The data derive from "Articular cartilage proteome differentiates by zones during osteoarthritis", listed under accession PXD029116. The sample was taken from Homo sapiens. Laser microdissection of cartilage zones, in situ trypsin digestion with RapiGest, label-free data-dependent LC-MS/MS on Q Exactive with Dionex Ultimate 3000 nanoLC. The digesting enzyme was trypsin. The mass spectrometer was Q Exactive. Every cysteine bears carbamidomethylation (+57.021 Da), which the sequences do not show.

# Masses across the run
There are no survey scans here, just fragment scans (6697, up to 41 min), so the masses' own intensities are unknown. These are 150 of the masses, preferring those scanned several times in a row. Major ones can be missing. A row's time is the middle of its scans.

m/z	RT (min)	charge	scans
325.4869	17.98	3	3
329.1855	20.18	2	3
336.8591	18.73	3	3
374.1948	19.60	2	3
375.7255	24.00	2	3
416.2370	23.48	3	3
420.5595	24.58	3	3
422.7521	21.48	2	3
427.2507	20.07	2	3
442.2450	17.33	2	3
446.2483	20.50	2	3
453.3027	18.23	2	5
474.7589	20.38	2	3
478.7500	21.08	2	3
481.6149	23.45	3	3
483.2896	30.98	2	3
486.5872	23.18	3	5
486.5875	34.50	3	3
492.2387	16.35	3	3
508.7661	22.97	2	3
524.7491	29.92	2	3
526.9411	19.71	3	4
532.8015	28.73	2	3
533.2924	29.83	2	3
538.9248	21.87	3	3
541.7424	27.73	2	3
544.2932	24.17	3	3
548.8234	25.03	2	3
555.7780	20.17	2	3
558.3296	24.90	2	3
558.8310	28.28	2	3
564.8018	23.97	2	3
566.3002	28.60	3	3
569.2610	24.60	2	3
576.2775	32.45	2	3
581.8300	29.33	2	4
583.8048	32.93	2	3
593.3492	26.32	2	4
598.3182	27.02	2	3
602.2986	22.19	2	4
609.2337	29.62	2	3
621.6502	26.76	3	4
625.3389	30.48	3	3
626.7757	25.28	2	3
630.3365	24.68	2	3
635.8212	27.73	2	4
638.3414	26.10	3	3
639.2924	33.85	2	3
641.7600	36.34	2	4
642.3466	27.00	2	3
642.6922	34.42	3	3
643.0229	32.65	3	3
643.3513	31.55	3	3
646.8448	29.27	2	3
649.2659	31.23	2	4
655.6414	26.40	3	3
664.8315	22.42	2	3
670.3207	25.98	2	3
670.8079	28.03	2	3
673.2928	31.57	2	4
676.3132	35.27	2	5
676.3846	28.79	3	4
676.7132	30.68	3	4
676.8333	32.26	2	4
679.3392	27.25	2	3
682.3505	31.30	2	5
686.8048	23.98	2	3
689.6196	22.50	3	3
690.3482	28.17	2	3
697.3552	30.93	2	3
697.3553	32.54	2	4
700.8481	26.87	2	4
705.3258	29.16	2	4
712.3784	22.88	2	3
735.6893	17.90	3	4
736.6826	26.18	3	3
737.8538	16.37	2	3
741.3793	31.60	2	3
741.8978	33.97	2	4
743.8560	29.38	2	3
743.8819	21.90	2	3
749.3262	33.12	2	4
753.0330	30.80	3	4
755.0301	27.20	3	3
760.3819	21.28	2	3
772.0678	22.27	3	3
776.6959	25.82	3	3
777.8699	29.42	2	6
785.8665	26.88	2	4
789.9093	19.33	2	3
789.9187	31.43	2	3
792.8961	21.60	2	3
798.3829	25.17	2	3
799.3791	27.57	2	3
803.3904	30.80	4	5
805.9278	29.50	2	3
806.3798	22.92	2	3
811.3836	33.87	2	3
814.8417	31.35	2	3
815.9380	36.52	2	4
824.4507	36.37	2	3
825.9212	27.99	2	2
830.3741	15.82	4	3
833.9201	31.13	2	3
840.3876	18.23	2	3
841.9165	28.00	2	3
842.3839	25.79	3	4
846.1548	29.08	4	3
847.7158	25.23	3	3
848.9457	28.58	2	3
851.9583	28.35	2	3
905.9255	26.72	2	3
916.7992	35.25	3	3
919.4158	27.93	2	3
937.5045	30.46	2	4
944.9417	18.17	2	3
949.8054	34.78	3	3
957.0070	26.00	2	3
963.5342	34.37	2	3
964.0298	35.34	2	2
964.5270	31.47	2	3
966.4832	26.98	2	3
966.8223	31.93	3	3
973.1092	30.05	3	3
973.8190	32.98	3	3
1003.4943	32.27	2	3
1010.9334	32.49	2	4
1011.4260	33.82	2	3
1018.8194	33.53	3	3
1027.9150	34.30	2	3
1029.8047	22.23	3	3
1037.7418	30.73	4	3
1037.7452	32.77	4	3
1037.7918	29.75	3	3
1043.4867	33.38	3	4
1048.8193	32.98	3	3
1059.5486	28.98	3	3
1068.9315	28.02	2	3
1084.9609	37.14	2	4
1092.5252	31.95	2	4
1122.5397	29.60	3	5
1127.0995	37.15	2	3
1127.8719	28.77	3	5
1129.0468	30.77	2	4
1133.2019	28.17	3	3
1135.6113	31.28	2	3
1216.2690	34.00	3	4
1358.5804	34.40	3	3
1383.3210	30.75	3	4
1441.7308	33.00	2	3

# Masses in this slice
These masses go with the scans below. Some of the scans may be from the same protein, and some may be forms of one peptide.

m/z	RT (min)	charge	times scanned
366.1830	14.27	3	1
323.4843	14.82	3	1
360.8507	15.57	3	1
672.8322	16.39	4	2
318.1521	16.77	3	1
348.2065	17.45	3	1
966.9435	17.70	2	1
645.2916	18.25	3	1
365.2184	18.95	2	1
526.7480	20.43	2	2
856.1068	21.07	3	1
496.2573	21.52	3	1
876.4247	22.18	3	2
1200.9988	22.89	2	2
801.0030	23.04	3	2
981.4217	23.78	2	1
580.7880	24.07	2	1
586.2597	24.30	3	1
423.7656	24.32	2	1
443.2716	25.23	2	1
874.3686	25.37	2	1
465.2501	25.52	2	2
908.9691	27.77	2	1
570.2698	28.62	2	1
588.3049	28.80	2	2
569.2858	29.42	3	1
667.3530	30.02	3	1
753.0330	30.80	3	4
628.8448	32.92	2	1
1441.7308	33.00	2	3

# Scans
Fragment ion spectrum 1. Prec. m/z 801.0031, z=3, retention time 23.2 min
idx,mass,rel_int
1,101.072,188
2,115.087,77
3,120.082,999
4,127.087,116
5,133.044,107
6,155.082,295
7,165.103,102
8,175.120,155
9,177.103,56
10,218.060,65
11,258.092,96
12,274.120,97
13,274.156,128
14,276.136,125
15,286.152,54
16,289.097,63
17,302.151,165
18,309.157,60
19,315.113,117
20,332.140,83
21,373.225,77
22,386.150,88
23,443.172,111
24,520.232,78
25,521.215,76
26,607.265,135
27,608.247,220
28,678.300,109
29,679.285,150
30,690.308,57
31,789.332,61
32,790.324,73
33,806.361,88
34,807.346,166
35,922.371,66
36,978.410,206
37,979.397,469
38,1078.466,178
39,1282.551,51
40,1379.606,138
Matched peaks: Q immonium at 101.072, F immonium at 120.082, internal GP-CO at 127.087, C(cam) immonium at 133.044, internal GP at 155.082, y1 at 175.120, internal CG at 218.060, internal PC at 258.092, b3-H2O at 274.120, internal FQ at 276.136, y2-H2O at 286.152, internal QC at 289.097, internal PGF at 302.151, internal CGP at 315.113, internal PCQ at 386.150, internal QCGP at 443.172, y4 at 521.215, y5 at 608.247, y6 at 679.285, y13++ at 690.308, y7-H2O at 789.332, y7-NH3 at 790.324, y7 at 807.346, y8 at 922.371, y9 at 979.397, y10 at 1078.466, y12 at 1282.551, y13 at 1379.606
Leading candidate: GSFQCGPCQPGFVGDQASGCQ[Deamidated]R, low, 55% or GSFQCGPCQPGFVGDQ[Deamidated]ASGCQR, very low, 25%
The doubt is over which residue is modified.
Source protein: Cartilage oligomeric matrix protein (COMP, P49747), if the peptide is right

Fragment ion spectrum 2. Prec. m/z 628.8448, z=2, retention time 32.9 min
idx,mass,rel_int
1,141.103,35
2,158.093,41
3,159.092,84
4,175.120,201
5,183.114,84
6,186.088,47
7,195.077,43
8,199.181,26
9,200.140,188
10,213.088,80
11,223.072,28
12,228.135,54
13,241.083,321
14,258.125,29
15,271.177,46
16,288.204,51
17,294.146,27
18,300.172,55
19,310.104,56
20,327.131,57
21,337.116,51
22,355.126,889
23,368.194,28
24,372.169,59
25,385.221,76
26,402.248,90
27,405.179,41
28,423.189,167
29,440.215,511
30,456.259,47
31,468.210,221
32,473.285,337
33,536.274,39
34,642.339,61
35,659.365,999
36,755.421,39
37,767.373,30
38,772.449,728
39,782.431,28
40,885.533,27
Matched peaks: y1-NH3 at 158.093, W immonium at 159.092, y1 at 175.120, internal AN at 186.088, internal NI-CO at 200.140, internal NI at 228.135, b2-NH3 at 241.083, internal WA at 258.125, y2-NH3 at 271.177, y2 at 288.204, internal IW at 300.172, b3-NH3 at 355.126, internal WAN at 372.169, y3-NH3 at 385.221, y3 at 402.248, y4-NH3 at 456.259, b4-NH3 at 468.210, y4 at 473.285, y5-NH3 at 642.339, y5 at 659.365, y6-NH3 at 755.421, b6-NH3 at 767.373, y6 at 772.449, y7 at 885.533
Leading candidate: QENIIWANLR, very high, 99%
Source protein: Cartilage oligomeric matrix protein (COMP, P49747)

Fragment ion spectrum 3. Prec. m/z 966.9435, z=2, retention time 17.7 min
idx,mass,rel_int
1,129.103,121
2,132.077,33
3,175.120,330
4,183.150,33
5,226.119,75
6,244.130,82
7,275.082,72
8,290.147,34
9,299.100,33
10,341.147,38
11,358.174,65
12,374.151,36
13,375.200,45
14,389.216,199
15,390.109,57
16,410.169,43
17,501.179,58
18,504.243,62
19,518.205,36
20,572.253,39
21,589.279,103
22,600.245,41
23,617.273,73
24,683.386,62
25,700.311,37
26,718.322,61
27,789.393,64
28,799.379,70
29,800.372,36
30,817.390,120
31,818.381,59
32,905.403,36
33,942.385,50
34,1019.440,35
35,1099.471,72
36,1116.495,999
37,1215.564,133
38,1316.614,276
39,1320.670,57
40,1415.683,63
Matched peaks: y1 at 175.120, b2-H2O at 226.119, b2 at 244.130, internal NC at 275.082, y2 at 290.147, b3-NH3 at 341.147, b3 at 358.174, internal NCV at 374.151, y3 at 389.216, internal DNC at 390.109, b4-NH3 at 501.179, y4 at 504.243, b4 at 518.205, a5 at 589.279, b5-NH3 at 600.245, b5 at 617.273, b6-H2O at 700.311, b6 at 718.322, a7 at 789.393, b7-H2O at 799.379, b7 at 817.390, y8 at 905.403, y9 at 1019.440, y10-NH3 at 1099.471, y10 at 1116.495, y11 at 1215.564, y12 at 1316.614, y13 at 1415.683
Leading candidate: KDNCVTVPNSGQEDVDR, very high, 99%
Source protein: Cartilage oligomeric matrix protein (COMP, P49747)

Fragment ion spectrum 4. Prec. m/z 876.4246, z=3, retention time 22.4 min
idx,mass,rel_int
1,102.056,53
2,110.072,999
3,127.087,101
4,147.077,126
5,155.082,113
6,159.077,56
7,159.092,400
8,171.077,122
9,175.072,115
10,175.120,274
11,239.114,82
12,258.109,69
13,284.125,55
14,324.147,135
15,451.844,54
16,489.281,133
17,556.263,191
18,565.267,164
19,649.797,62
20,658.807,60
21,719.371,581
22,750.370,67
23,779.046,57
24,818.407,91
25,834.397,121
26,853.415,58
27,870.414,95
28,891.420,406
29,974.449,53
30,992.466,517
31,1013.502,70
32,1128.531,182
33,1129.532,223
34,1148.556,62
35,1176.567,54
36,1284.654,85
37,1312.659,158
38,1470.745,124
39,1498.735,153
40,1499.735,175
Matched peaks: E immonium at 102.056, H immonium at 110.072, internal GP-CO at 127.087, a2 at 147.077, internal GP at 155.082, internal TG at 159.077, W immonium at 159.092, b2 at 175.072, y1 at 175.120, internal HT at 239.114, b3-H2O at 258.109, internal PGE at 284.125, internal WH at 324.147, y4 at 489.281, b11-NH3++ at 556.263, y10++ at 565.267, y11-NH3++ at 649.797, y6 at 719.371, y13++ at 750.370, b15++ at 818.407, y7 at 834.397, precursor-H2O+++ at 870.414, y8 at 891.420, y9-H2O at 974.449, y9 at 992.466, b10 at 1013.502, b11 at 1128.531, y10 at 1129.532, y21++ at 1176.567, a13 at 1284.654, b13 at 1312.659, a14 at 1470.745, b14 at 1498.735, y13 at 1499.735
Leading candidate: SSTGPGEQLRN[Deamidated]ALWHTGDTESQVR, high, 95%
Source protein: Cartilage oligomeric matrix protein (COMP, P49747)

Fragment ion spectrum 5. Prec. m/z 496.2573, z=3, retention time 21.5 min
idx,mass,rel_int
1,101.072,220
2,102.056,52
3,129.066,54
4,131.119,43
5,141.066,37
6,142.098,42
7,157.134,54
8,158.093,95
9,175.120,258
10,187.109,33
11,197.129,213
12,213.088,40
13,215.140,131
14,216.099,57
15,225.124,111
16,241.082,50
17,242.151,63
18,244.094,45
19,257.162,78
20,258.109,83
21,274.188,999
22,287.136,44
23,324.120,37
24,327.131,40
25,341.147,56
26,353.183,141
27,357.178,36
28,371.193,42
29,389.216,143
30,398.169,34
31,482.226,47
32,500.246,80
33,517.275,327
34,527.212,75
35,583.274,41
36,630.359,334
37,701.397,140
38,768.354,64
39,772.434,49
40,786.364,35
Matched peaks: Q immonium at 101.072, a1 at 102.056, y1-NH3 at 158.093, y1 at 175.120, a2 at 215.140, internal TN at 216.099, b2-H2O at 225.124, internal LQ at 242.151, internal QD at 244.094, y2-NH3 at 257.162, internal QE at 258.109, y2 at 274.188, internal TNA at 287.136, b3-H2O at 353.183, internal LQD at 357.178, b3 at 371.193, y3 at 389.216, b4-H2O at 482.226, y4-NH3 at 500.246, y4 at 517.275, b5-H2O at 583.274, y5 at 630.359, y6 at 701.397, b7-H2O at 768.354, y7 at 772.434, b7 at 786.364
Leading candidate: ELQETNAALQDVR, very high, 99%
Source protein: Cartilage oligomeric matrix protein (COMP, P49747)

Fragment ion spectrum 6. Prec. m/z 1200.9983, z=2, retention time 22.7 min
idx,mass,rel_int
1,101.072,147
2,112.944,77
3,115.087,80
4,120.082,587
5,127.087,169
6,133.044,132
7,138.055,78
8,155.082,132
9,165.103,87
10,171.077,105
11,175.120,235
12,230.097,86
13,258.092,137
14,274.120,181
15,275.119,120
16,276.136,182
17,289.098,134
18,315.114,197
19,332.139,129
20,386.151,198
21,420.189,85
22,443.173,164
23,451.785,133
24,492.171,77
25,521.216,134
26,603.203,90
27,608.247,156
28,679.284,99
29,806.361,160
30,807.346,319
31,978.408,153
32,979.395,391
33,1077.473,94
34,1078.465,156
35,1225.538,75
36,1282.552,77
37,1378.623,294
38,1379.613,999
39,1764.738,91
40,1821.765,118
Matched peaks: Q immonium at 101.072, F immonium at 120.082, internal GP-CO at 127.087, C(cam) immonium at 133.044, internal GP at 155.082, y1 at 175.120, internal PC-CO at 230.097, internal PC at 258.092, b3-H2O at 274.120, internal FQ at 276.136, internal QC at 289.098, internal CGP at 315.114, internal PCQ at 386.151, b4 at 420.189, internal QCGP at 443.173, y4 at 521.216, y5 at 608.247, y6 at 679.284, y7 at 807.346, y9 at 979.395, y10 at 1078.465, y11 at 1225.538, y12 at 1282.552, y13 at 1379.613, y16 at 1764.738, y17 at 1821.765
Leading candidate: GSFQCGPCQPGFVGDQASGCQ[Deamidated]R, very high, 98%
Source protein: Cartilage oligomeric matrix protein (COMP, P49747)

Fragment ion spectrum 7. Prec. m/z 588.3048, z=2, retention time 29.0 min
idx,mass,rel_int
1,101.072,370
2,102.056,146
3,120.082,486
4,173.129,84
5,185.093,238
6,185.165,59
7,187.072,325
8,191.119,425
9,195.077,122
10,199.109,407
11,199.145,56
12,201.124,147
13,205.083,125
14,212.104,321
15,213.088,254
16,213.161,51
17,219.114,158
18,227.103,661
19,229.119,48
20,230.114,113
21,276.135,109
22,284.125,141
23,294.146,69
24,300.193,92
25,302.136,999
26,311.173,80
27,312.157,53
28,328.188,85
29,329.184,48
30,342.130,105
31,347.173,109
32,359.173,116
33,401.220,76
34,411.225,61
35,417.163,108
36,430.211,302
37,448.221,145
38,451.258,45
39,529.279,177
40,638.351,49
Matched peaks: Q immonium at 101.072, E immonium at 102.056, F immonium at 120.082, internal TV-CO at 173.129, internal DP-CO at 185.093, internal VL-CO at 185.165, y2-H2O at 187.072, a2 at 191.119, internal PE-CO at 199.109, internal VV at 199.145, internal TV at 201.124, y2 at 205.083, internal QT-H2O at 212.104, internal DP at 213.088, internal VL at 213.161, b2 at 219.114, internal PE at 227.103, internal LD at 229.119, internal QT at 230.114, internal FQ at 276.135, y3-H2O at 284.125, internal TVV at 300.193, y3 at 302.136, internal QTV-H2O at 311.173, internal VLD at 328.188, internal QTV at 329.184, internal DPE at 342.130, b3 at 347.173, y4 at 417.163, b4-H2O at 430.211, b4 at 448.221, b5-H2O at 529.279
Leading candidate: AFQTVVLDPEG, very high, 99%
Source protein: Cartilage oligomeric matrix protein (COMP, P49747)

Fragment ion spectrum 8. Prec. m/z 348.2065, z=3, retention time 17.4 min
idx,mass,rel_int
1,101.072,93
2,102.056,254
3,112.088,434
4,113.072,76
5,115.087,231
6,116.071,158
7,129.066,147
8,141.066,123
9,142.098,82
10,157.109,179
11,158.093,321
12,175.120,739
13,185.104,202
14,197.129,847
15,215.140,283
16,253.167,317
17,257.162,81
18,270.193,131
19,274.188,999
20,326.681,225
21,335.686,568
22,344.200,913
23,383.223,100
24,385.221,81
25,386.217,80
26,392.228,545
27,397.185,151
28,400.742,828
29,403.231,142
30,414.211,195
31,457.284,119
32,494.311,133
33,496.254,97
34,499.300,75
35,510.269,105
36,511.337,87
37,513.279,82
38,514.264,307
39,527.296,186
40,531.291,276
Matched peaks: Q immonium at 101.072, a1 at 102.056, R-NH3 immonium at 112.088, y1-H2O at 157.109, y1-NH3 at 158.093, y1 at 175.120, a2 at 215.140, y2-NH3 at 257.162, internal LR at 270.193, y2 at 274.188, y5-NH3++ at 335.686, y5++ at 344.200, y3-H2O at 385.221, y6-NH3++ at 392.228, y6++ at 400.742, y3 at 403.231, internal RQQ[Deamidated] at 414.211, y7++ at 457.284, b4-H2O at 494.311, internal LLRQ at 511.337, y4-H2O at 513.279, y4-NH3 at 514.264, internal LRQQ[Deamidated] at 527.296, y4 at 531.291
Leading candidate: ELLRQQ[Deamidated]VR, high, 95%
Source protein: Cartilage oligomeric matrix protein (COMP, P49747)

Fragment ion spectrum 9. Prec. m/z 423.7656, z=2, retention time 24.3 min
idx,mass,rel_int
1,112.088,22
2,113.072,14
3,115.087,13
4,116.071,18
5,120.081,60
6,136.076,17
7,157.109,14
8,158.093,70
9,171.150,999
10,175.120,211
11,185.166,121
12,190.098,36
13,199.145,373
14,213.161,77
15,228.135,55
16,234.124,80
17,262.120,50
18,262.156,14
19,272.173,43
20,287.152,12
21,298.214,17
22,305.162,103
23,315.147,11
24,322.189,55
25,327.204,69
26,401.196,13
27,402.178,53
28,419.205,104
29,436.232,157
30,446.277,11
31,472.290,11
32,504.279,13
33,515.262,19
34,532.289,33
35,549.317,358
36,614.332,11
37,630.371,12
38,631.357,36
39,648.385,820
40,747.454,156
Matched peaks: R-NH3 immonium at 112.088, F immonium at 120.081, y1-H2O at 157.109, y1-NH3 at 158.093, a2 at 171.150, y1 at 175.120, internal VL-CO at 185.166, b2 at 199.145, internal VL at 213.161, internal LN at 228.135, internal NF-CO at 234.124, internal NF at 262.120, b3 at 298.214, y2-NH3 at 305.162, y2 at 322.189, internal VLN at 327.204, y3-NH3 at 419.205, y3 at 436.232, y4-NH3 at 532.289, y4 at 549.317, y5-NH3 at 631.357, y5 at 648.385, y6 at 747.454
Leading candidate: VVVLNFR, very high, 99%
Source protein: Procollagen C-endopeptidase enhancer 2 (PCOLCE2, Q9UKZ9)

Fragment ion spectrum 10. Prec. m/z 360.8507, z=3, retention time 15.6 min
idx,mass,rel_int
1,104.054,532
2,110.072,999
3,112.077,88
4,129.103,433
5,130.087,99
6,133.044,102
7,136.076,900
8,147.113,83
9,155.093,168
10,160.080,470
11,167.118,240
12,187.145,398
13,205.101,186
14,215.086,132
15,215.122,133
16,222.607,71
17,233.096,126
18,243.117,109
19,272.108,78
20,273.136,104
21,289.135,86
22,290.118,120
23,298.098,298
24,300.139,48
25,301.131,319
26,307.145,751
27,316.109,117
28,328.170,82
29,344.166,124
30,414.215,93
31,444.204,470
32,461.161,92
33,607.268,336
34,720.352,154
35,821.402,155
Matched peaks: M immonium at 104.054, H immonium at 110.072, y1-H2O at 129.103, y1-NH3 at 130.087, C(cam) immonium at 133.044, Y immonium at 136.076, y1 at 147.113, internal MT-CO at 205.101, internal MT-H2O at 215.086, y3++ at 222.607, internal MT at 233.096, b2-NH3 at 243.117, internal YH-CO at 273.136, y2-H2O at 289.135, y2-NH3 at 290.118, internal HC at 298.098, internal YH at 301.131, y2 at 307.145, b3-NH3 at 344.166, internal LYH at 414.215, y3 at 444.204, internal YHC at 461.161, y4 at 607.268, y5 at 720.352, y6 at 821.402
Leading candidate: KMTLYHCK, very high, 99%
Source protein: Ribonuclease 4 (RNASE4, P34096)

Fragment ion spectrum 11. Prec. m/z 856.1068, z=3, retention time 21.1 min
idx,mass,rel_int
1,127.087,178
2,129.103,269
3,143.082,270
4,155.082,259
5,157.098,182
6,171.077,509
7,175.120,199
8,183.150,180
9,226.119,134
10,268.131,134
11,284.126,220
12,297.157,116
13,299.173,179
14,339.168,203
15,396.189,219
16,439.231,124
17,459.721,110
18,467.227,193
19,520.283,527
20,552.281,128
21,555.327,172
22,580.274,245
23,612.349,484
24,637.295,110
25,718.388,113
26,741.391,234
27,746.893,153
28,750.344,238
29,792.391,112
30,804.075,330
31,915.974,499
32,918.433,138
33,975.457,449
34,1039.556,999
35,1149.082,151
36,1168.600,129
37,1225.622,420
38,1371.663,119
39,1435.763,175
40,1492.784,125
Matched peaks: internal GP-CO at 127.087, a2 at 129.103, internal GP[Oxidation]-CO at 143.082, internal GP at 155.082, b2 at 157.098, internal GP[Oxidation] at 171.077, y1 at 175.120, internal GPA at 226.119, internal P[Oxidation]GP at 268.131, internal GP[Oxidation]P[Oxidation] at 284.126, internal PAGA at 297.157, internal P[Oxidation]GK at 299.173, internal P[Oxidation]GPA at 339.168, internal P[Oxidation]GPAG at 396.189, internal P[Oxidation]GPAGA at 467.227, y10++ at 520.283, y5 at 555.327, y6 at 612.349, y14++ at 718.388, y7 at 741.391, y15++ at 746.893, y26+++ at 804.075, y19++ at 915.974, y10 at 1039.556, y25++ at 1149.082, y11 at 1168.600, y12 at 1225.622, y14 at 1435.763, y15 at 1492.784
Leading candidate: VGP[Oxidation]P[Oxidation]GPAGAP[Oxidation]GPAGPLGEP[Oxidation]GKEGPP[Oxidation]GLR, very low, 25% or VGPP[Oxidation]GP[Oxidation]AGAP[Oxidation]GPAGPLGEP[Oxidation]GKEGPP[Oxidation]GLR, very low, 5%
The doubt is over which residue is modified.
Source protein: Collagen alpha-2(V) chain (COL5A2, P05997), if the peptide is right

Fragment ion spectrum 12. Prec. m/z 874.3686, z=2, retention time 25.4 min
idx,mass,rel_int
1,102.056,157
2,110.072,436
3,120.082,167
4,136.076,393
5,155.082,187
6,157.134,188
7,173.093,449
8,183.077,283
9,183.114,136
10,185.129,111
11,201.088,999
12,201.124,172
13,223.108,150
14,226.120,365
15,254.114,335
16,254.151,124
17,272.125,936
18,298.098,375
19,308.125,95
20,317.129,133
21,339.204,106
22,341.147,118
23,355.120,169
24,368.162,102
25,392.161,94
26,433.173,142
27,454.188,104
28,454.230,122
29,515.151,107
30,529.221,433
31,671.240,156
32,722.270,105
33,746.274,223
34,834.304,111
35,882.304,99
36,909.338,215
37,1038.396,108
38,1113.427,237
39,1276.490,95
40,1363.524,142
Matched peaks: a1 at 102.056, H immonium at 110.072, F immonium at 120.082, Y immonium at 136.076, internal AL-CO at 157.134, a2 at 173.093, b2-H2O at 183.077, internal LS-H2O at 183.114, internal AL at 185.129, b2 at 201.088, internal LS at 201.124, b3-H2O at 254.114, b3 at 272.125, internal CH at 298.098, internal SYG at 308.125, internal CGV at 317.129, internal GCH at 355.120, internal YGF at 368.162, y4 at 392.161, internal HCGV at 454.188, b5-H2O at 454.230, internal GCHC at 515.151, y5 at 529.221, y7 at 746.274, y8 at 909.338, y10 at 1113.427, y11 at 1276.490, y12 at 1363.524
Leading candidate: EAALSYGFYGCHCGVG, very high, 99%
Source protein: Phospholipase A2, membrane associated (PLA2G2A, P14555)

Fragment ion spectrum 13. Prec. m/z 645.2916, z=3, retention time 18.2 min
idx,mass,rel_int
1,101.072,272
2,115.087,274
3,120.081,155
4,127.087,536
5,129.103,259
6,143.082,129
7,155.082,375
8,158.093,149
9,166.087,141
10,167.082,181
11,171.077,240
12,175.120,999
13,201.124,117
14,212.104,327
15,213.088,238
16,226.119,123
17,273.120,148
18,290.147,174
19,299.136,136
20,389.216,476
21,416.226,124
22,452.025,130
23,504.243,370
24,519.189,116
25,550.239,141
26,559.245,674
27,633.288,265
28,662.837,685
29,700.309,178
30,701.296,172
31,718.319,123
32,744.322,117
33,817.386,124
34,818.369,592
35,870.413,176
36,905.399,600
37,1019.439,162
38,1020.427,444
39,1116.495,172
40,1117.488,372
Relative to scan 3, the neutral mass is about 0.98 Da heavier. Shared peaks include scan 3's b6, b7, y1, y2, y3, y4 and y8. Moved by the same mass: that scan's y9 to 1020.427, y10 to 1117.488.
Matched peaks: Q immonium at 101.072, y1-NH3 at 158.093, b3-NH3++ at 171.077, y1 at 175.120, internal VT at 201.124, internal PN[Deamidated] at 213.088, b2-H2O at 226.119, y2-NH3 at 273.120, y2 at 290.147, y3 at 389.216, y4 at 504.243, b10-NH3++ at 550.239, y10++ at 559.245, y5 at 633.288, b6-H2O at 700.309, b6-NH3 at 701.296, b6 at 718.319, y6-NH3 at 744.322, b7 at 817.386, y7 at 818.369, y8 at 905.399, y9 at 1020.427, b10 at 1116.495, y10 at 1117.488
Leading candidate: KDNCVTVPN[Deamidated]SGQEDVDR, very high, 98%
Source protein: Cartilage oligomeric matrix protein (COMP, P49747)

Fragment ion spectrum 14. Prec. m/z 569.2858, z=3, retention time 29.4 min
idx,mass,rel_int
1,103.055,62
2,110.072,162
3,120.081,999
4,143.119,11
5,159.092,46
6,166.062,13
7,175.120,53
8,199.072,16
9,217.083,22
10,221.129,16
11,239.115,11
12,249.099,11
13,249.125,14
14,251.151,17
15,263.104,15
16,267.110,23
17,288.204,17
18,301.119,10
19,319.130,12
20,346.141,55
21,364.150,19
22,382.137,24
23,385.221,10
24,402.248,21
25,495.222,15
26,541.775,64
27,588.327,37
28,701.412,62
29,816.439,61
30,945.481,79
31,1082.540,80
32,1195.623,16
Matched peaks: H immonium at 110.072, F immonium at 120.081, W immonium at 159.092, y1 at 175.120, internal N[Deamidated]T-H2O at 199.072, internal N[Deamidated]T at 217.083, internal TF-CO at 221.129, internal HE-CO at 239.115, internal HE-H2O at 249.099, internal TF at 249.125, internal IH at 251.151, b2 at 263.104, internal HE at 267.110, y2 at 288.204, b3-H2O at 346.141, b3 at 364.150, internal HED at 382.137, y3-NH3 at 385.221, y3 at 402.248, internal IHED at 495.222, y8++ at 541.775, y4 at 588.327, y5 at 701.412, y6 at 816.439, y7 at 945.481, y8 at 1082.540, y9 at 1195.623
Leading candidate: FN[Deamidated]TFIHEDIWNIR, high, 95%
Source protein: Ribonuclease 4 (RNASE4, P34096)

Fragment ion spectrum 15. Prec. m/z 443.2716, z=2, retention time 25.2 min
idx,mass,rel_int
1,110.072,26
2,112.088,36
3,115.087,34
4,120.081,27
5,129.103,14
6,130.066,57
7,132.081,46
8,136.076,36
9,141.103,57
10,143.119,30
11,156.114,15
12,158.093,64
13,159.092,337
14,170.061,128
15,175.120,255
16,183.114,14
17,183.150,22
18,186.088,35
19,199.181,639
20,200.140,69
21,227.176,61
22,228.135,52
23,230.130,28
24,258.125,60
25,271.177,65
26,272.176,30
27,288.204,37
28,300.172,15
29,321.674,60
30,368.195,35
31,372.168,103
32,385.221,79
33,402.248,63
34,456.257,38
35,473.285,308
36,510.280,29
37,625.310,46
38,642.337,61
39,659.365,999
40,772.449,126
Compared with scan 2, this peptide measures about 371.15 Da lighter. The peaks in common include that scan's y1, y2, y3, y4, y5 and y6.
Matched peaks: R-NH3 immonium at 112.088, y1-NH3 at 158.093, W immonium at 159.092, y1 at 175.120, internal AN at 186.088, a2 at 199.181, internal NL-CO at 200.140, b2 at 227.176, internal NL at 228.135, internal WA-CO at 230.130, internal WA at 258.125, y2-NH3 at 271.177, internal IW-CO at 272.176, y2 at 288.204, internal IW at 300.172, y5-NH3++ at 321.674, internal WAN at 372.168, y3-NH3 at 385.221, y3 at 402.248, y4-NH3 at 456.257, y4 at 473.285, y5-NH3 at 642.337, y5 at 659.365, y6 at 772.449
Leading candidate: IIWANLR, very high, 99%
Source protein: Cartilage oligomeric matrix protein (COMP, P49747)

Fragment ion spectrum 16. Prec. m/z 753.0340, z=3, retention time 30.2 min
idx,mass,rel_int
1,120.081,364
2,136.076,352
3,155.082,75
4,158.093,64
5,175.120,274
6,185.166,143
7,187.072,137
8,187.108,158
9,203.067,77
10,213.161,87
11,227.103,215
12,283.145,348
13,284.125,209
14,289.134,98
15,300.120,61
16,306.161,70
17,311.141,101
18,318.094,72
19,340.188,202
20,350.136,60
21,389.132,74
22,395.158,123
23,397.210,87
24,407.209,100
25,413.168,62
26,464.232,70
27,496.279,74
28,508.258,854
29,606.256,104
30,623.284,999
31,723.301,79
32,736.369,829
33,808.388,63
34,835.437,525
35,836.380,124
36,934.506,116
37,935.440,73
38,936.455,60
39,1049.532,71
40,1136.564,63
Matched peaks: F immonium at 120.081, Y immonium at 136.076, internal GP at 155.082, y1-NH3 at 158.093, y1 at 175.120, internal LV-CO at 185.166, internal EG at 187.072, internal DS at 203.067, internal LV at 213.161, internal PE at 227.103, a2 at 283.145, internal EGP at 284.125, y2-NH3 at 289.134, y2 at 306.161, b2 at 311.141, internal DSN[Deamidated] at 318.094, internal PEL at 340.188, internal YEG at 350.136, internal ADSN[Deamidated] at 389.132, internal GPEL at 397.210, y3 at 407.209, internal EGPE at 413.168, y4 at 508.258, y5-NH3 at 606.256, y5 at 623.284, b6 at 723.301, y6 at 736.369, a7 at 808.388, y7 at 835.437, b7 at 836.380, y8 at 934.506, y9 at 1049.532, y10 at 1136.564
Leading candidate: FYEGPELVADSN[Deamidated]VVLDTTMR, very high, 98%
Source protein: Cartilage oligomeric matrix protein (COMP, P49747)

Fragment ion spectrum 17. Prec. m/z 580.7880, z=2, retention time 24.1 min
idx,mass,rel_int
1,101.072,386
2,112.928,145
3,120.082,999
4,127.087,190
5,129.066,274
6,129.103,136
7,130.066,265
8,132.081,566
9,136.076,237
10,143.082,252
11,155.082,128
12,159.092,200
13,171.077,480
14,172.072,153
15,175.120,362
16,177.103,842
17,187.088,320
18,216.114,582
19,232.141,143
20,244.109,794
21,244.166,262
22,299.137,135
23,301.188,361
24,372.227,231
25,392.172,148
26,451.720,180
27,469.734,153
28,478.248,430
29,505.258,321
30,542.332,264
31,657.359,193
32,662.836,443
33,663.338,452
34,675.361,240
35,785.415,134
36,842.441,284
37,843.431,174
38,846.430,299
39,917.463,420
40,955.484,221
Matched peaks: W immonium at 159.092, y1 at 175.120, a2 at 216.114, y2 at 232.141, b2 at 244.109, y3 at 392.172, y4 at 505.258, y6 at 675.361, y8 at 846.430, y9 at 917.463
Leading candidate: GWAGNGILCGR, very high, 99%
Source protein: Cartilage oligomeric matrix protein (COMP, P49747)

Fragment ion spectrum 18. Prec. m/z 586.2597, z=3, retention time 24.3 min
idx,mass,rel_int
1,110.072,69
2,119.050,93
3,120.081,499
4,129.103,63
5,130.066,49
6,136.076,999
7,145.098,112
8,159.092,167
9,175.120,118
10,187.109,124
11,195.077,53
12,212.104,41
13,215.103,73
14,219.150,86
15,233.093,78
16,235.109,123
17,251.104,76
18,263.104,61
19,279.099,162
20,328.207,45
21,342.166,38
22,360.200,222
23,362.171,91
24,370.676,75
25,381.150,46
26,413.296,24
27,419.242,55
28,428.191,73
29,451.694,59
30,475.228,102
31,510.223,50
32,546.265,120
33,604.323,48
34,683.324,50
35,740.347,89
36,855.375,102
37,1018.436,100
Matched peaks: H immonium at 110.072, F immonium at 120.081, Y immonium at 136.076, y1 at 175.120, internal VD-CO at 187.109, internal VD at 215.103, internal DF-CO at 235.109, a2 at 251.104, internal DF at 263.104, b2 at 279.099, y6++ at 342.166, y3 at 360.200, internal DFV at 362.171, y7++ at 370.676, internal N[Deamidated]GHA at 381.150, y8++ at 428.191, y4 at 475.228, y5 at 546.265, y6 at 683.324, y7 at 740.347, y8 at 855.375, y9 at 1018.436
Leading candidate: YDFVDVYN[Deamidated]GHAN[Deamidated]GQR, very high, 99%
Source protein: Procollagen C-endopeptidase enhancer 2 (PCOLCE2, Q9UKZ9)

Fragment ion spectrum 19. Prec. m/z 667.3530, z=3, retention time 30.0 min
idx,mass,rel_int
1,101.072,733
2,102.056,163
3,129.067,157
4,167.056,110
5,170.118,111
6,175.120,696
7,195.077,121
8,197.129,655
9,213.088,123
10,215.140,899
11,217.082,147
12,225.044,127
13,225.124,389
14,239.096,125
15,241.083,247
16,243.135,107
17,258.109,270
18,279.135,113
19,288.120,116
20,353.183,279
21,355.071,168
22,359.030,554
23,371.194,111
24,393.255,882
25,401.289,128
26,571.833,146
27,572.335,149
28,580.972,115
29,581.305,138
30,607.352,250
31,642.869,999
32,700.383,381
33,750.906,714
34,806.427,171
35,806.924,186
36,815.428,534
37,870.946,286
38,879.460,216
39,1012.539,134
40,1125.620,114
Matched peaks: Q immonium at 101.072, a1 at 102.056, y1 at 175.120, a2 at 215.140, internal TN[Deamidated] at 217.082, b2-H2O at 225.124, b2 at 243.135, internal QE at 258.109, internal TN[Deamidated]A at 288.120, b3-H2O at 353.183, b3 at 371.194, y6++ at 393.255, y3 at 401.289, y9++ at 571.833, y9++ isotope at 572.335, y10++ at 607.352, y11++ at 642.869, y12++ at 700.383, y13++ at 750.906, y14-H2O++ at 806.427, y14-NH3++ at 806.924, y14++ at 815.428, y15-NH3++ at 870.946, y15++ at 879.460, y8-NH3 at 1012.539
Leading candidate: ELQETN[Deamidated]AALQ[Deamidated]DVRELLR, very high, 99%
Source protein: Cartilage oligomeric matrix protein (COMP, P49747)

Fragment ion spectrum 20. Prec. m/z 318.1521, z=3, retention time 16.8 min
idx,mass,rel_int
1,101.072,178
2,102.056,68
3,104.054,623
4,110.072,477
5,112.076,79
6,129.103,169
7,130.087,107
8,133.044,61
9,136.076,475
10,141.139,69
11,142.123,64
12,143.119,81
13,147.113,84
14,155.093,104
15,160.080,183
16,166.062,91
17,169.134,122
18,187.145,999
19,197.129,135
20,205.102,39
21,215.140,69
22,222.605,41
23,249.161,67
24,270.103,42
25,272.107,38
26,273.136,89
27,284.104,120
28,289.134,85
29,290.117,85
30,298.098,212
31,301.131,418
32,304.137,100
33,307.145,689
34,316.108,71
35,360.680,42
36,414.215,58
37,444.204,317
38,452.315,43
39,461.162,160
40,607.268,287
Compared with scan 10, the neutral mass is about 128.10 Da lighter. The peaks in common include scan 10's y1, y2, y3, y3++ and y4.
Matched peaks: M immonium at 104.054, H immonium at 110.072, y1-H2O at 129.103, y1-NH3 at 130.087, C(cam) immonium at 133.044, Y immonium at 136.076, y1 at 147.113, internal TL-CO at 187.145, internal TL-H2O at 197.129, a2 at 205.102, internal TL at 215.140, y3++ at 222.605, internal HC-CO at 270.103, internal YH-CO at 273.136, y2-H2O at 289.134, y2-NH3 at 290.117, internal HC at 298.098, internal YH at 301.131, y4++ at 304.137, y2 at 307.145, y5++ at 360.680, internal LYH at 414.215, y3 at 444.204, internal YHC at 461.162, y4 at 607.268
Leading candidate: MTLYHCK, very high, 99%
Source protein: Ribonuclease 4 (RNASE4, P34096)

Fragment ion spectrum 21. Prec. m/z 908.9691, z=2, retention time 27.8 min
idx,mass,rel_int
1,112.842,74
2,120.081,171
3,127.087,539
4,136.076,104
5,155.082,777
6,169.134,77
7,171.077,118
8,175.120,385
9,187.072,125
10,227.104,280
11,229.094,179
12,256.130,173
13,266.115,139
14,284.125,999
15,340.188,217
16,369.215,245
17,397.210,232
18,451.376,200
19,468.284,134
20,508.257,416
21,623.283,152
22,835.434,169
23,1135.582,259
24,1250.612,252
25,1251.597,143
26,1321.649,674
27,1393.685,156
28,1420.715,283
Compared with scan 16, this peptide measures about 440.16 Da lighter. Shared peaks include that scan's y1, y4, y5 and y7.
Matched peaks: a2 at 127.087, b2 at 155.082, y1 at 175.120, internal AD at 187.072, internal PE at 227.104, a3 at 256.130, b3-H2O at 266.115, b3 at 284.125, internal PEL at 340.188, a4 at 369.215, b4 at 397.210, y4 at 508.257, y5 at 623.283, y7 at 835.434, y10 at 1135.582, y11 at 1250.612, y12 at 1321.649, b14-NH3 at 1393.685, y13 at 1420.715
Leading candidate: GPELVADSNVVLDTTMR, high, 90%
Source protein: Cartilage oligomeric matrix protein (COMP, P49747)

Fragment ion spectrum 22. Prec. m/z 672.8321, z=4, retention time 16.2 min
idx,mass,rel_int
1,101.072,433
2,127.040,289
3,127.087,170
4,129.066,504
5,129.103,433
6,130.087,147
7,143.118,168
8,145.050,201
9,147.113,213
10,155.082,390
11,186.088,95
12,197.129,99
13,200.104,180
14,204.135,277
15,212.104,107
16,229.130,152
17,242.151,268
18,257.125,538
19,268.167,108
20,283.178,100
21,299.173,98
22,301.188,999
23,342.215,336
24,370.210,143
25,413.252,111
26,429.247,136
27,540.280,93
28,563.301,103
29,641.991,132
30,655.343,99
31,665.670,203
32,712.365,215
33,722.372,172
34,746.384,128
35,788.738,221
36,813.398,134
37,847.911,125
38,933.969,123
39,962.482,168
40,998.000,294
Matched peaks: nothing assigned
Leading candidate: no confident match

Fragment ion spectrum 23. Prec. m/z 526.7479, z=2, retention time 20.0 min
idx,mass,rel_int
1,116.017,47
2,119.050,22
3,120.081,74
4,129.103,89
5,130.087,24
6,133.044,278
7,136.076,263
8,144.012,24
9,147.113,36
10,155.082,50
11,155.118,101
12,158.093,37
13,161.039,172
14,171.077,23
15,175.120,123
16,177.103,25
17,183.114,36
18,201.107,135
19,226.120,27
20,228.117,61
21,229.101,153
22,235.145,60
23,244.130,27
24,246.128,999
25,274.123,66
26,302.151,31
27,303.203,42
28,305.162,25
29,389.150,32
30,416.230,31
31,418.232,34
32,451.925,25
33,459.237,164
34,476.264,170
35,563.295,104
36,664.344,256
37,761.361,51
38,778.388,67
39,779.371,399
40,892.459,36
Matched peaks: F immonium at 120.081, a1 at 133.044, internal PG at 155.082, y1-NH3 at 158.093, y1 at 175.120, a2 at 246.128, b2 at 274.123, internal PGF at 302.151, y2-NH3 at 305.162, b3 at 389.150, y4-NH3 at 459.237, y4 at 476.264, y5 at 563.295, y6 at 664.344, y7-H2O at 761.361, y7 at 779.371, y8 at 892.459
Leading candidate: CIN[Deamidated]TSPGFR, very high, 99%
Source protein: Cartilage oligomeric matrix protein (COMP, P49747)

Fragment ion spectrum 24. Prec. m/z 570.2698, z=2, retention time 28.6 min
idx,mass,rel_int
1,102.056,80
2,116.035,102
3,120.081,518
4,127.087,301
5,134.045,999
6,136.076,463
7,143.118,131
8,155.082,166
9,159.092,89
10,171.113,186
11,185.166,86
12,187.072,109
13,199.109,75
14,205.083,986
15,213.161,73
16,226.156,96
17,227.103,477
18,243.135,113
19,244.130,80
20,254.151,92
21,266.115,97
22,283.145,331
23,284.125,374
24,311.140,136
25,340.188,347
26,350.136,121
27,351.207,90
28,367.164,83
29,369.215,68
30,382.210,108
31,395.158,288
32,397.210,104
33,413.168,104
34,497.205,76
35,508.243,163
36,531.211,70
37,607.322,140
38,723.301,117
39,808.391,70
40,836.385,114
Compared with scan 16, the neutral mass is about 1117.56 Da lighter. Shared peaks include scan 16's b2, b6 and b7.
Matched peaks: E immonium at 102.056, y1-H2O at 116.035, F immonium at 120.081, internal GP-CO at 127.087, y1 at 134.045, Y immonium at 136.076, internal VA-CO at 143.118, internal GP at 155.082, internal VA at 171.113, internal LV-CO at 185.166, y2-H2O at 187.072, internal PE-CO at 199.109, y2 at 205.083, internal LV at 213.161, internal PE at 227.103, internal EL at 243.135, internal EGP-H2O at 266.115, a2 at 283.145, internal EGP at 284.125, b2 at 311.140, internal PEL at 340.188, internal YEG at 350.136, internal GPEL at 397.210, internal EGPE at 413.168, b4 at 497.205, b6 at 723.301, a7 at 808.391, b7 at 836.385
Leading candidate: FYEGPELVAD, very high, 99%
Source protein: Cartilage oligomeric matrix protein (COMP, P49747)

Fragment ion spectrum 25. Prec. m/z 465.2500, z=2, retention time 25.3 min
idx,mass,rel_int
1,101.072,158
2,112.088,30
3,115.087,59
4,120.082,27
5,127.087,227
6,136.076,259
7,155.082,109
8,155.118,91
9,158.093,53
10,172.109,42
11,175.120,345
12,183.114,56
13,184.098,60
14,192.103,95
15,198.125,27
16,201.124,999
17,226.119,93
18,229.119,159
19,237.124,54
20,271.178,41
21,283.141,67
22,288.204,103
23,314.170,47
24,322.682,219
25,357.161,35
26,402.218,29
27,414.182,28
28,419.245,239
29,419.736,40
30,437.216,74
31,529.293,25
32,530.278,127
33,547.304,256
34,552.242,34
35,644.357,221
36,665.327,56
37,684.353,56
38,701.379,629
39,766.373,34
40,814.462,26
Matched peaks: Q immonium at 101.072, R-NH3 immonium at 112.088, internal GP-CO at 127.087, internal GP at 155.082, y1-NH3 at 158.093, y1 at 175.120, internal PQ-CO at 198.125, a2 at 201.124, internal PQ at 226.119, b2 at 229.119, y2-NH3 at 271.178, internal GPQ at 283.141, y2 at 288.204, y5-NH3++ at 314.170, y5++ at 322.682, internal PQM at 357.161, y3-NH3 at 402.218, internal GPQM at 414.182, y3 at 419.245, y4-H2O at 529.293, y4-NH3 at 530.278, y4 at 547.304, y5 at 644.357, y6-NH3 at 684.353, y6 at 701.379, y7 at 814.462
Leading candidate: DLGPQMLR, very high, 99%
Source protein: Cartilage oligomeric matrix protein (COMP, P49747)

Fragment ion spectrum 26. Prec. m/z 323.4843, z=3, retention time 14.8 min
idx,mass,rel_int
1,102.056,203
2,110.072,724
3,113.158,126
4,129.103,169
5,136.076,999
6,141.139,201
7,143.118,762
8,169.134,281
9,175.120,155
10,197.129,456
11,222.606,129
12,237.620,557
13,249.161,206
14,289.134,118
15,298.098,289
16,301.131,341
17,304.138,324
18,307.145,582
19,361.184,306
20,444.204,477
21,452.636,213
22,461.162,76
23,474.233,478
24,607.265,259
Relative to scan 20, this peptide measures about 16.00 Da heavier. Recurring here: that scan's y2, y3, y3++, y4 and y4++.
Matched peaks: H immonium at 110.072, y1-H2O at 129.103, Y immonium at 136.076, y3++ at 222.606, y2-H2O at 289.134, internal HC at 298.098, internal YH at 301.131, y4++ at 304.138, y2 at 307.145, y3 at 444.204, internal YHC at 461.162, y4 at 607.265
Leading candidate: M[Oxidation]TLYHCK, high, 95%
Source protein: Ribonuclease 4 (RNASE4, P34096)

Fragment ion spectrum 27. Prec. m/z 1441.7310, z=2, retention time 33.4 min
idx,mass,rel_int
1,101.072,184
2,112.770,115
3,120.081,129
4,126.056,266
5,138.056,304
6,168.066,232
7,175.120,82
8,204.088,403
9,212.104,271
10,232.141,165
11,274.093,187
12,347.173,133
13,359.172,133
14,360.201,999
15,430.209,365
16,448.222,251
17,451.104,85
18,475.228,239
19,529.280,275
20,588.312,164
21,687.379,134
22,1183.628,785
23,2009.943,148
Matched peaks: Q immonium at 101.072, F immonium at 120.081, y1 at 175.120, internal PN at 212.104, y2 at 232.141, b3 at 347.173, y3 at 360.201, b4-H2O at 430.209, b4 at 448.222, y4 at 475.228, b5-H2O at 529.280, y5 at 588.312, y6 at 687.379, y10 at 1183.628
Leading candidate: AFQTVVLDPEGDAQIDPNWVVLN[Deamidated]QGR, high, 85%
Source protein: Cartilage oligomeric matrix protein (COMP, P49747)

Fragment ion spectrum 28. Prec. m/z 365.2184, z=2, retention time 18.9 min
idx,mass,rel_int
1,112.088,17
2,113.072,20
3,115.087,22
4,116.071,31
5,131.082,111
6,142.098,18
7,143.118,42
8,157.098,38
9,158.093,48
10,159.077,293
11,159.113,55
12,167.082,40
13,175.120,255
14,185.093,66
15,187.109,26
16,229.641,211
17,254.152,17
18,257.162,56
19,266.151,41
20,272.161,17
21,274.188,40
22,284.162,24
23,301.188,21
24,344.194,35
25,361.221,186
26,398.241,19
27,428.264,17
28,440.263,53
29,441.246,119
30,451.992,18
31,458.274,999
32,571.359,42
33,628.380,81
Matched peaks: R-NH3 immonium at 112.088, a2 at 131.082, internal PS-CO at 157.098, y1-NH3 at 158.093, b2 at 159.077, internal SV-CO at 159.113, internal PS-H2O at 167.082, y1 at 175.120, internal PS at 185.093, internal SV at 187.109, y4++ at 229.641, b3-H2O at 254.152, y2-NH3 at 257.162, internal PSV-H2O at 266.151, b3 at 272.161, y2 at 274.188, internal PSV at 284.162, y3-NH3 at 344.194, y3 at 361.221, y4-H2O at 440.263, y4-NH3 at 441.246, y4 at 458.274, y5 at 571.359, y6 at 628.380
Leading candidate: TGLPSVR, very high, 99%
Source protein: Cartilage oligomeric matrix protein (COMP, P49747)

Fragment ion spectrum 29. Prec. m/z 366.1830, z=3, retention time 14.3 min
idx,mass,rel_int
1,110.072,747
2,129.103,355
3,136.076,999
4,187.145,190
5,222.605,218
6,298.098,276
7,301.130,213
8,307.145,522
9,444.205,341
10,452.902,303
Relative to scan 10, the neutral mass is about 16.00 Da heavier. Recurring here: that scan's y2, y3 and y3++.
Matched peaks: H immonium at 110.072, y1-H2O at 129.103, Y immonium at 136.076, y3++ at 222.605, internal HC at 298.098, internal YH at 301.130, y2 at 307.145, y3 at 444.205
Leading candidate: KM[Oxidation]TLYHCK, high, 90%
Source protein: Ribonuclease 4 (RNASE4, P34096)

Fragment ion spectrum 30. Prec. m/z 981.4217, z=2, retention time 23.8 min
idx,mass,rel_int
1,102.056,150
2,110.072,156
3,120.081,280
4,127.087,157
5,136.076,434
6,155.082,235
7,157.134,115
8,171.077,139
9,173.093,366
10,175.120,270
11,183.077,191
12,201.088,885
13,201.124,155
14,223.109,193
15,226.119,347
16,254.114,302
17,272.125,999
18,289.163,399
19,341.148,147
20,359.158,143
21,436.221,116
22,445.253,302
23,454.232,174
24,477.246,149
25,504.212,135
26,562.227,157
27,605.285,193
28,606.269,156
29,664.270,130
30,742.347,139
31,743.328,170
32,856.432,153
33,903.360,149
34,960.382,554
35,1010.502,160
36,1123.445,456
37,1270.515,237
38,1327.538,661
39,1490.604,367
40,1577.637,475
Matched peaks: nothing assigned
Leading candidate: no reliable match

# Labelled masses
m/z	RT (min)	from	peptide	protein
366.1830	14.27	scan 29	KM[Oxidation]TLYHCK	RNASE4
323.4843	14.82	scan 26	M[Oxidation]TLYHCK	RNASE4
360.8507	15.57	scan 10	KMTLYHCK	RNASE4
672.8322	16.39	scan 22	unassigned	-
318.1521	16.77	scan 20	MTLYHCK	RNASE4
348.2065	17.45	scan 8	ELLRQQ[Deamidated]VR	COMP
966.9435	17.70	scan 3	KDNCVTVPNSGQEDVDR	COMP
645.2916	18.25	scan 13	KDNCVTVPN[Deamidated]SGQEDVDR	COMP
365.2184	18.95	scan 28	TGLPSVR	COMP
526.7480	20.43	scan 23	CIN[Deamidated]TSPGFR	COMP
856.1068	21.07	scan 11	VGP[Oxidation]P[Oxidation]GPAGAP[Oxidation]GPAGPLGEP[Oxidation]GKEGPP[Oxidation]GLR (only a guess)	COL5A2, if the peptide is right
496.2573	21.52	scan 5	ELQETNAALQDVR	COMP
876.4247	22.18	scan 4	SSTGPGEQLRN[Deamidated]ALWHTGDTESQVR	COMP
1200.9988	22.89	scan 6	GSFQCGPCQPGFVGDQASGCQ[Deamidated]R	COMP
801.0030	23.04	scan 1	GSFQCGPCQPGFVGDQASGCQ[Deamidated]R (uncertain)	COMP, if the peptide is right
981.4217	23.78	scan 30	unassigned	-
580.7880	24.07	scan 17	GWAGNGILCGR	COMP
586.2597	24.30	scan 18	YDFVDVYN[Deamidated]GHAN[Deamidated]GQR	PCOLCE2
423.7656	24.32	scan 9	VVVLNFR	PCOLCE2
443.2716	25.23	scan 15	IIWANLR	COMP
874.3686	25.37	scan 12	EAALSYGFYGCHCGVG	PLA2G2A
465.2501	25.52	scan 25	DLGPQMLR	COMP
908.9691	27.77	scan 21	GPELVADSNVVLDTTMR	COMP
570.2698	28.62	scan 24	FYEGPELVAD	COMP
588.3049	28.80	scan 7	AFQTVVLDPEG	COMP
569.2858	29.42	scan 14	FN[Deamidated]TFIHEDIWNIR	RNASE4
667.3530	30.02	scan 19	ELQETN[Deamidated]AALQ[Deamidated]DVRELLR	COMP
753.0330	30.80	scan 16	FYEGPELVADSN[Deamidated]VVLDTTMR	COMP
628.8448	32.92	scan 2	QENIIWANLR	COMP
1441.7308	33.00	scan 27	AFQTVVLDPEGDAQIDPNWVVLN[Deamidated]QGR	COMP

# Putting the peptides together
- Scans 2, 3, 4, 5, 6, 7, 8, 13, 15, 16, 17, 19, 21, 23, 24, 25, 27 and 28: 17 peptides of Cartilage oligomeric matrix protein (COMP, P49747). These scans cover residues 29-57, 80-86, 142-150, 202-223, 258-268, 289-305, 533-558, 642-665, 699-718 and 729-738 of its 757 residues. Scan 1 may belong here too.
- Scans 9 and 18: 2 peptides of Procollagen C-endopeptidase enhancer 2 (PCOLCE2, Q9UKZ9). These scans cover residues 70-76 and 88-102 of its 415 residues.
- Scans 10, 14, 20, 26 and 29: 3 peptides of Ribonuclease 4 (RNASE4, P34096). These scans cover residues 61-68 and 70-82 of its 147 residues.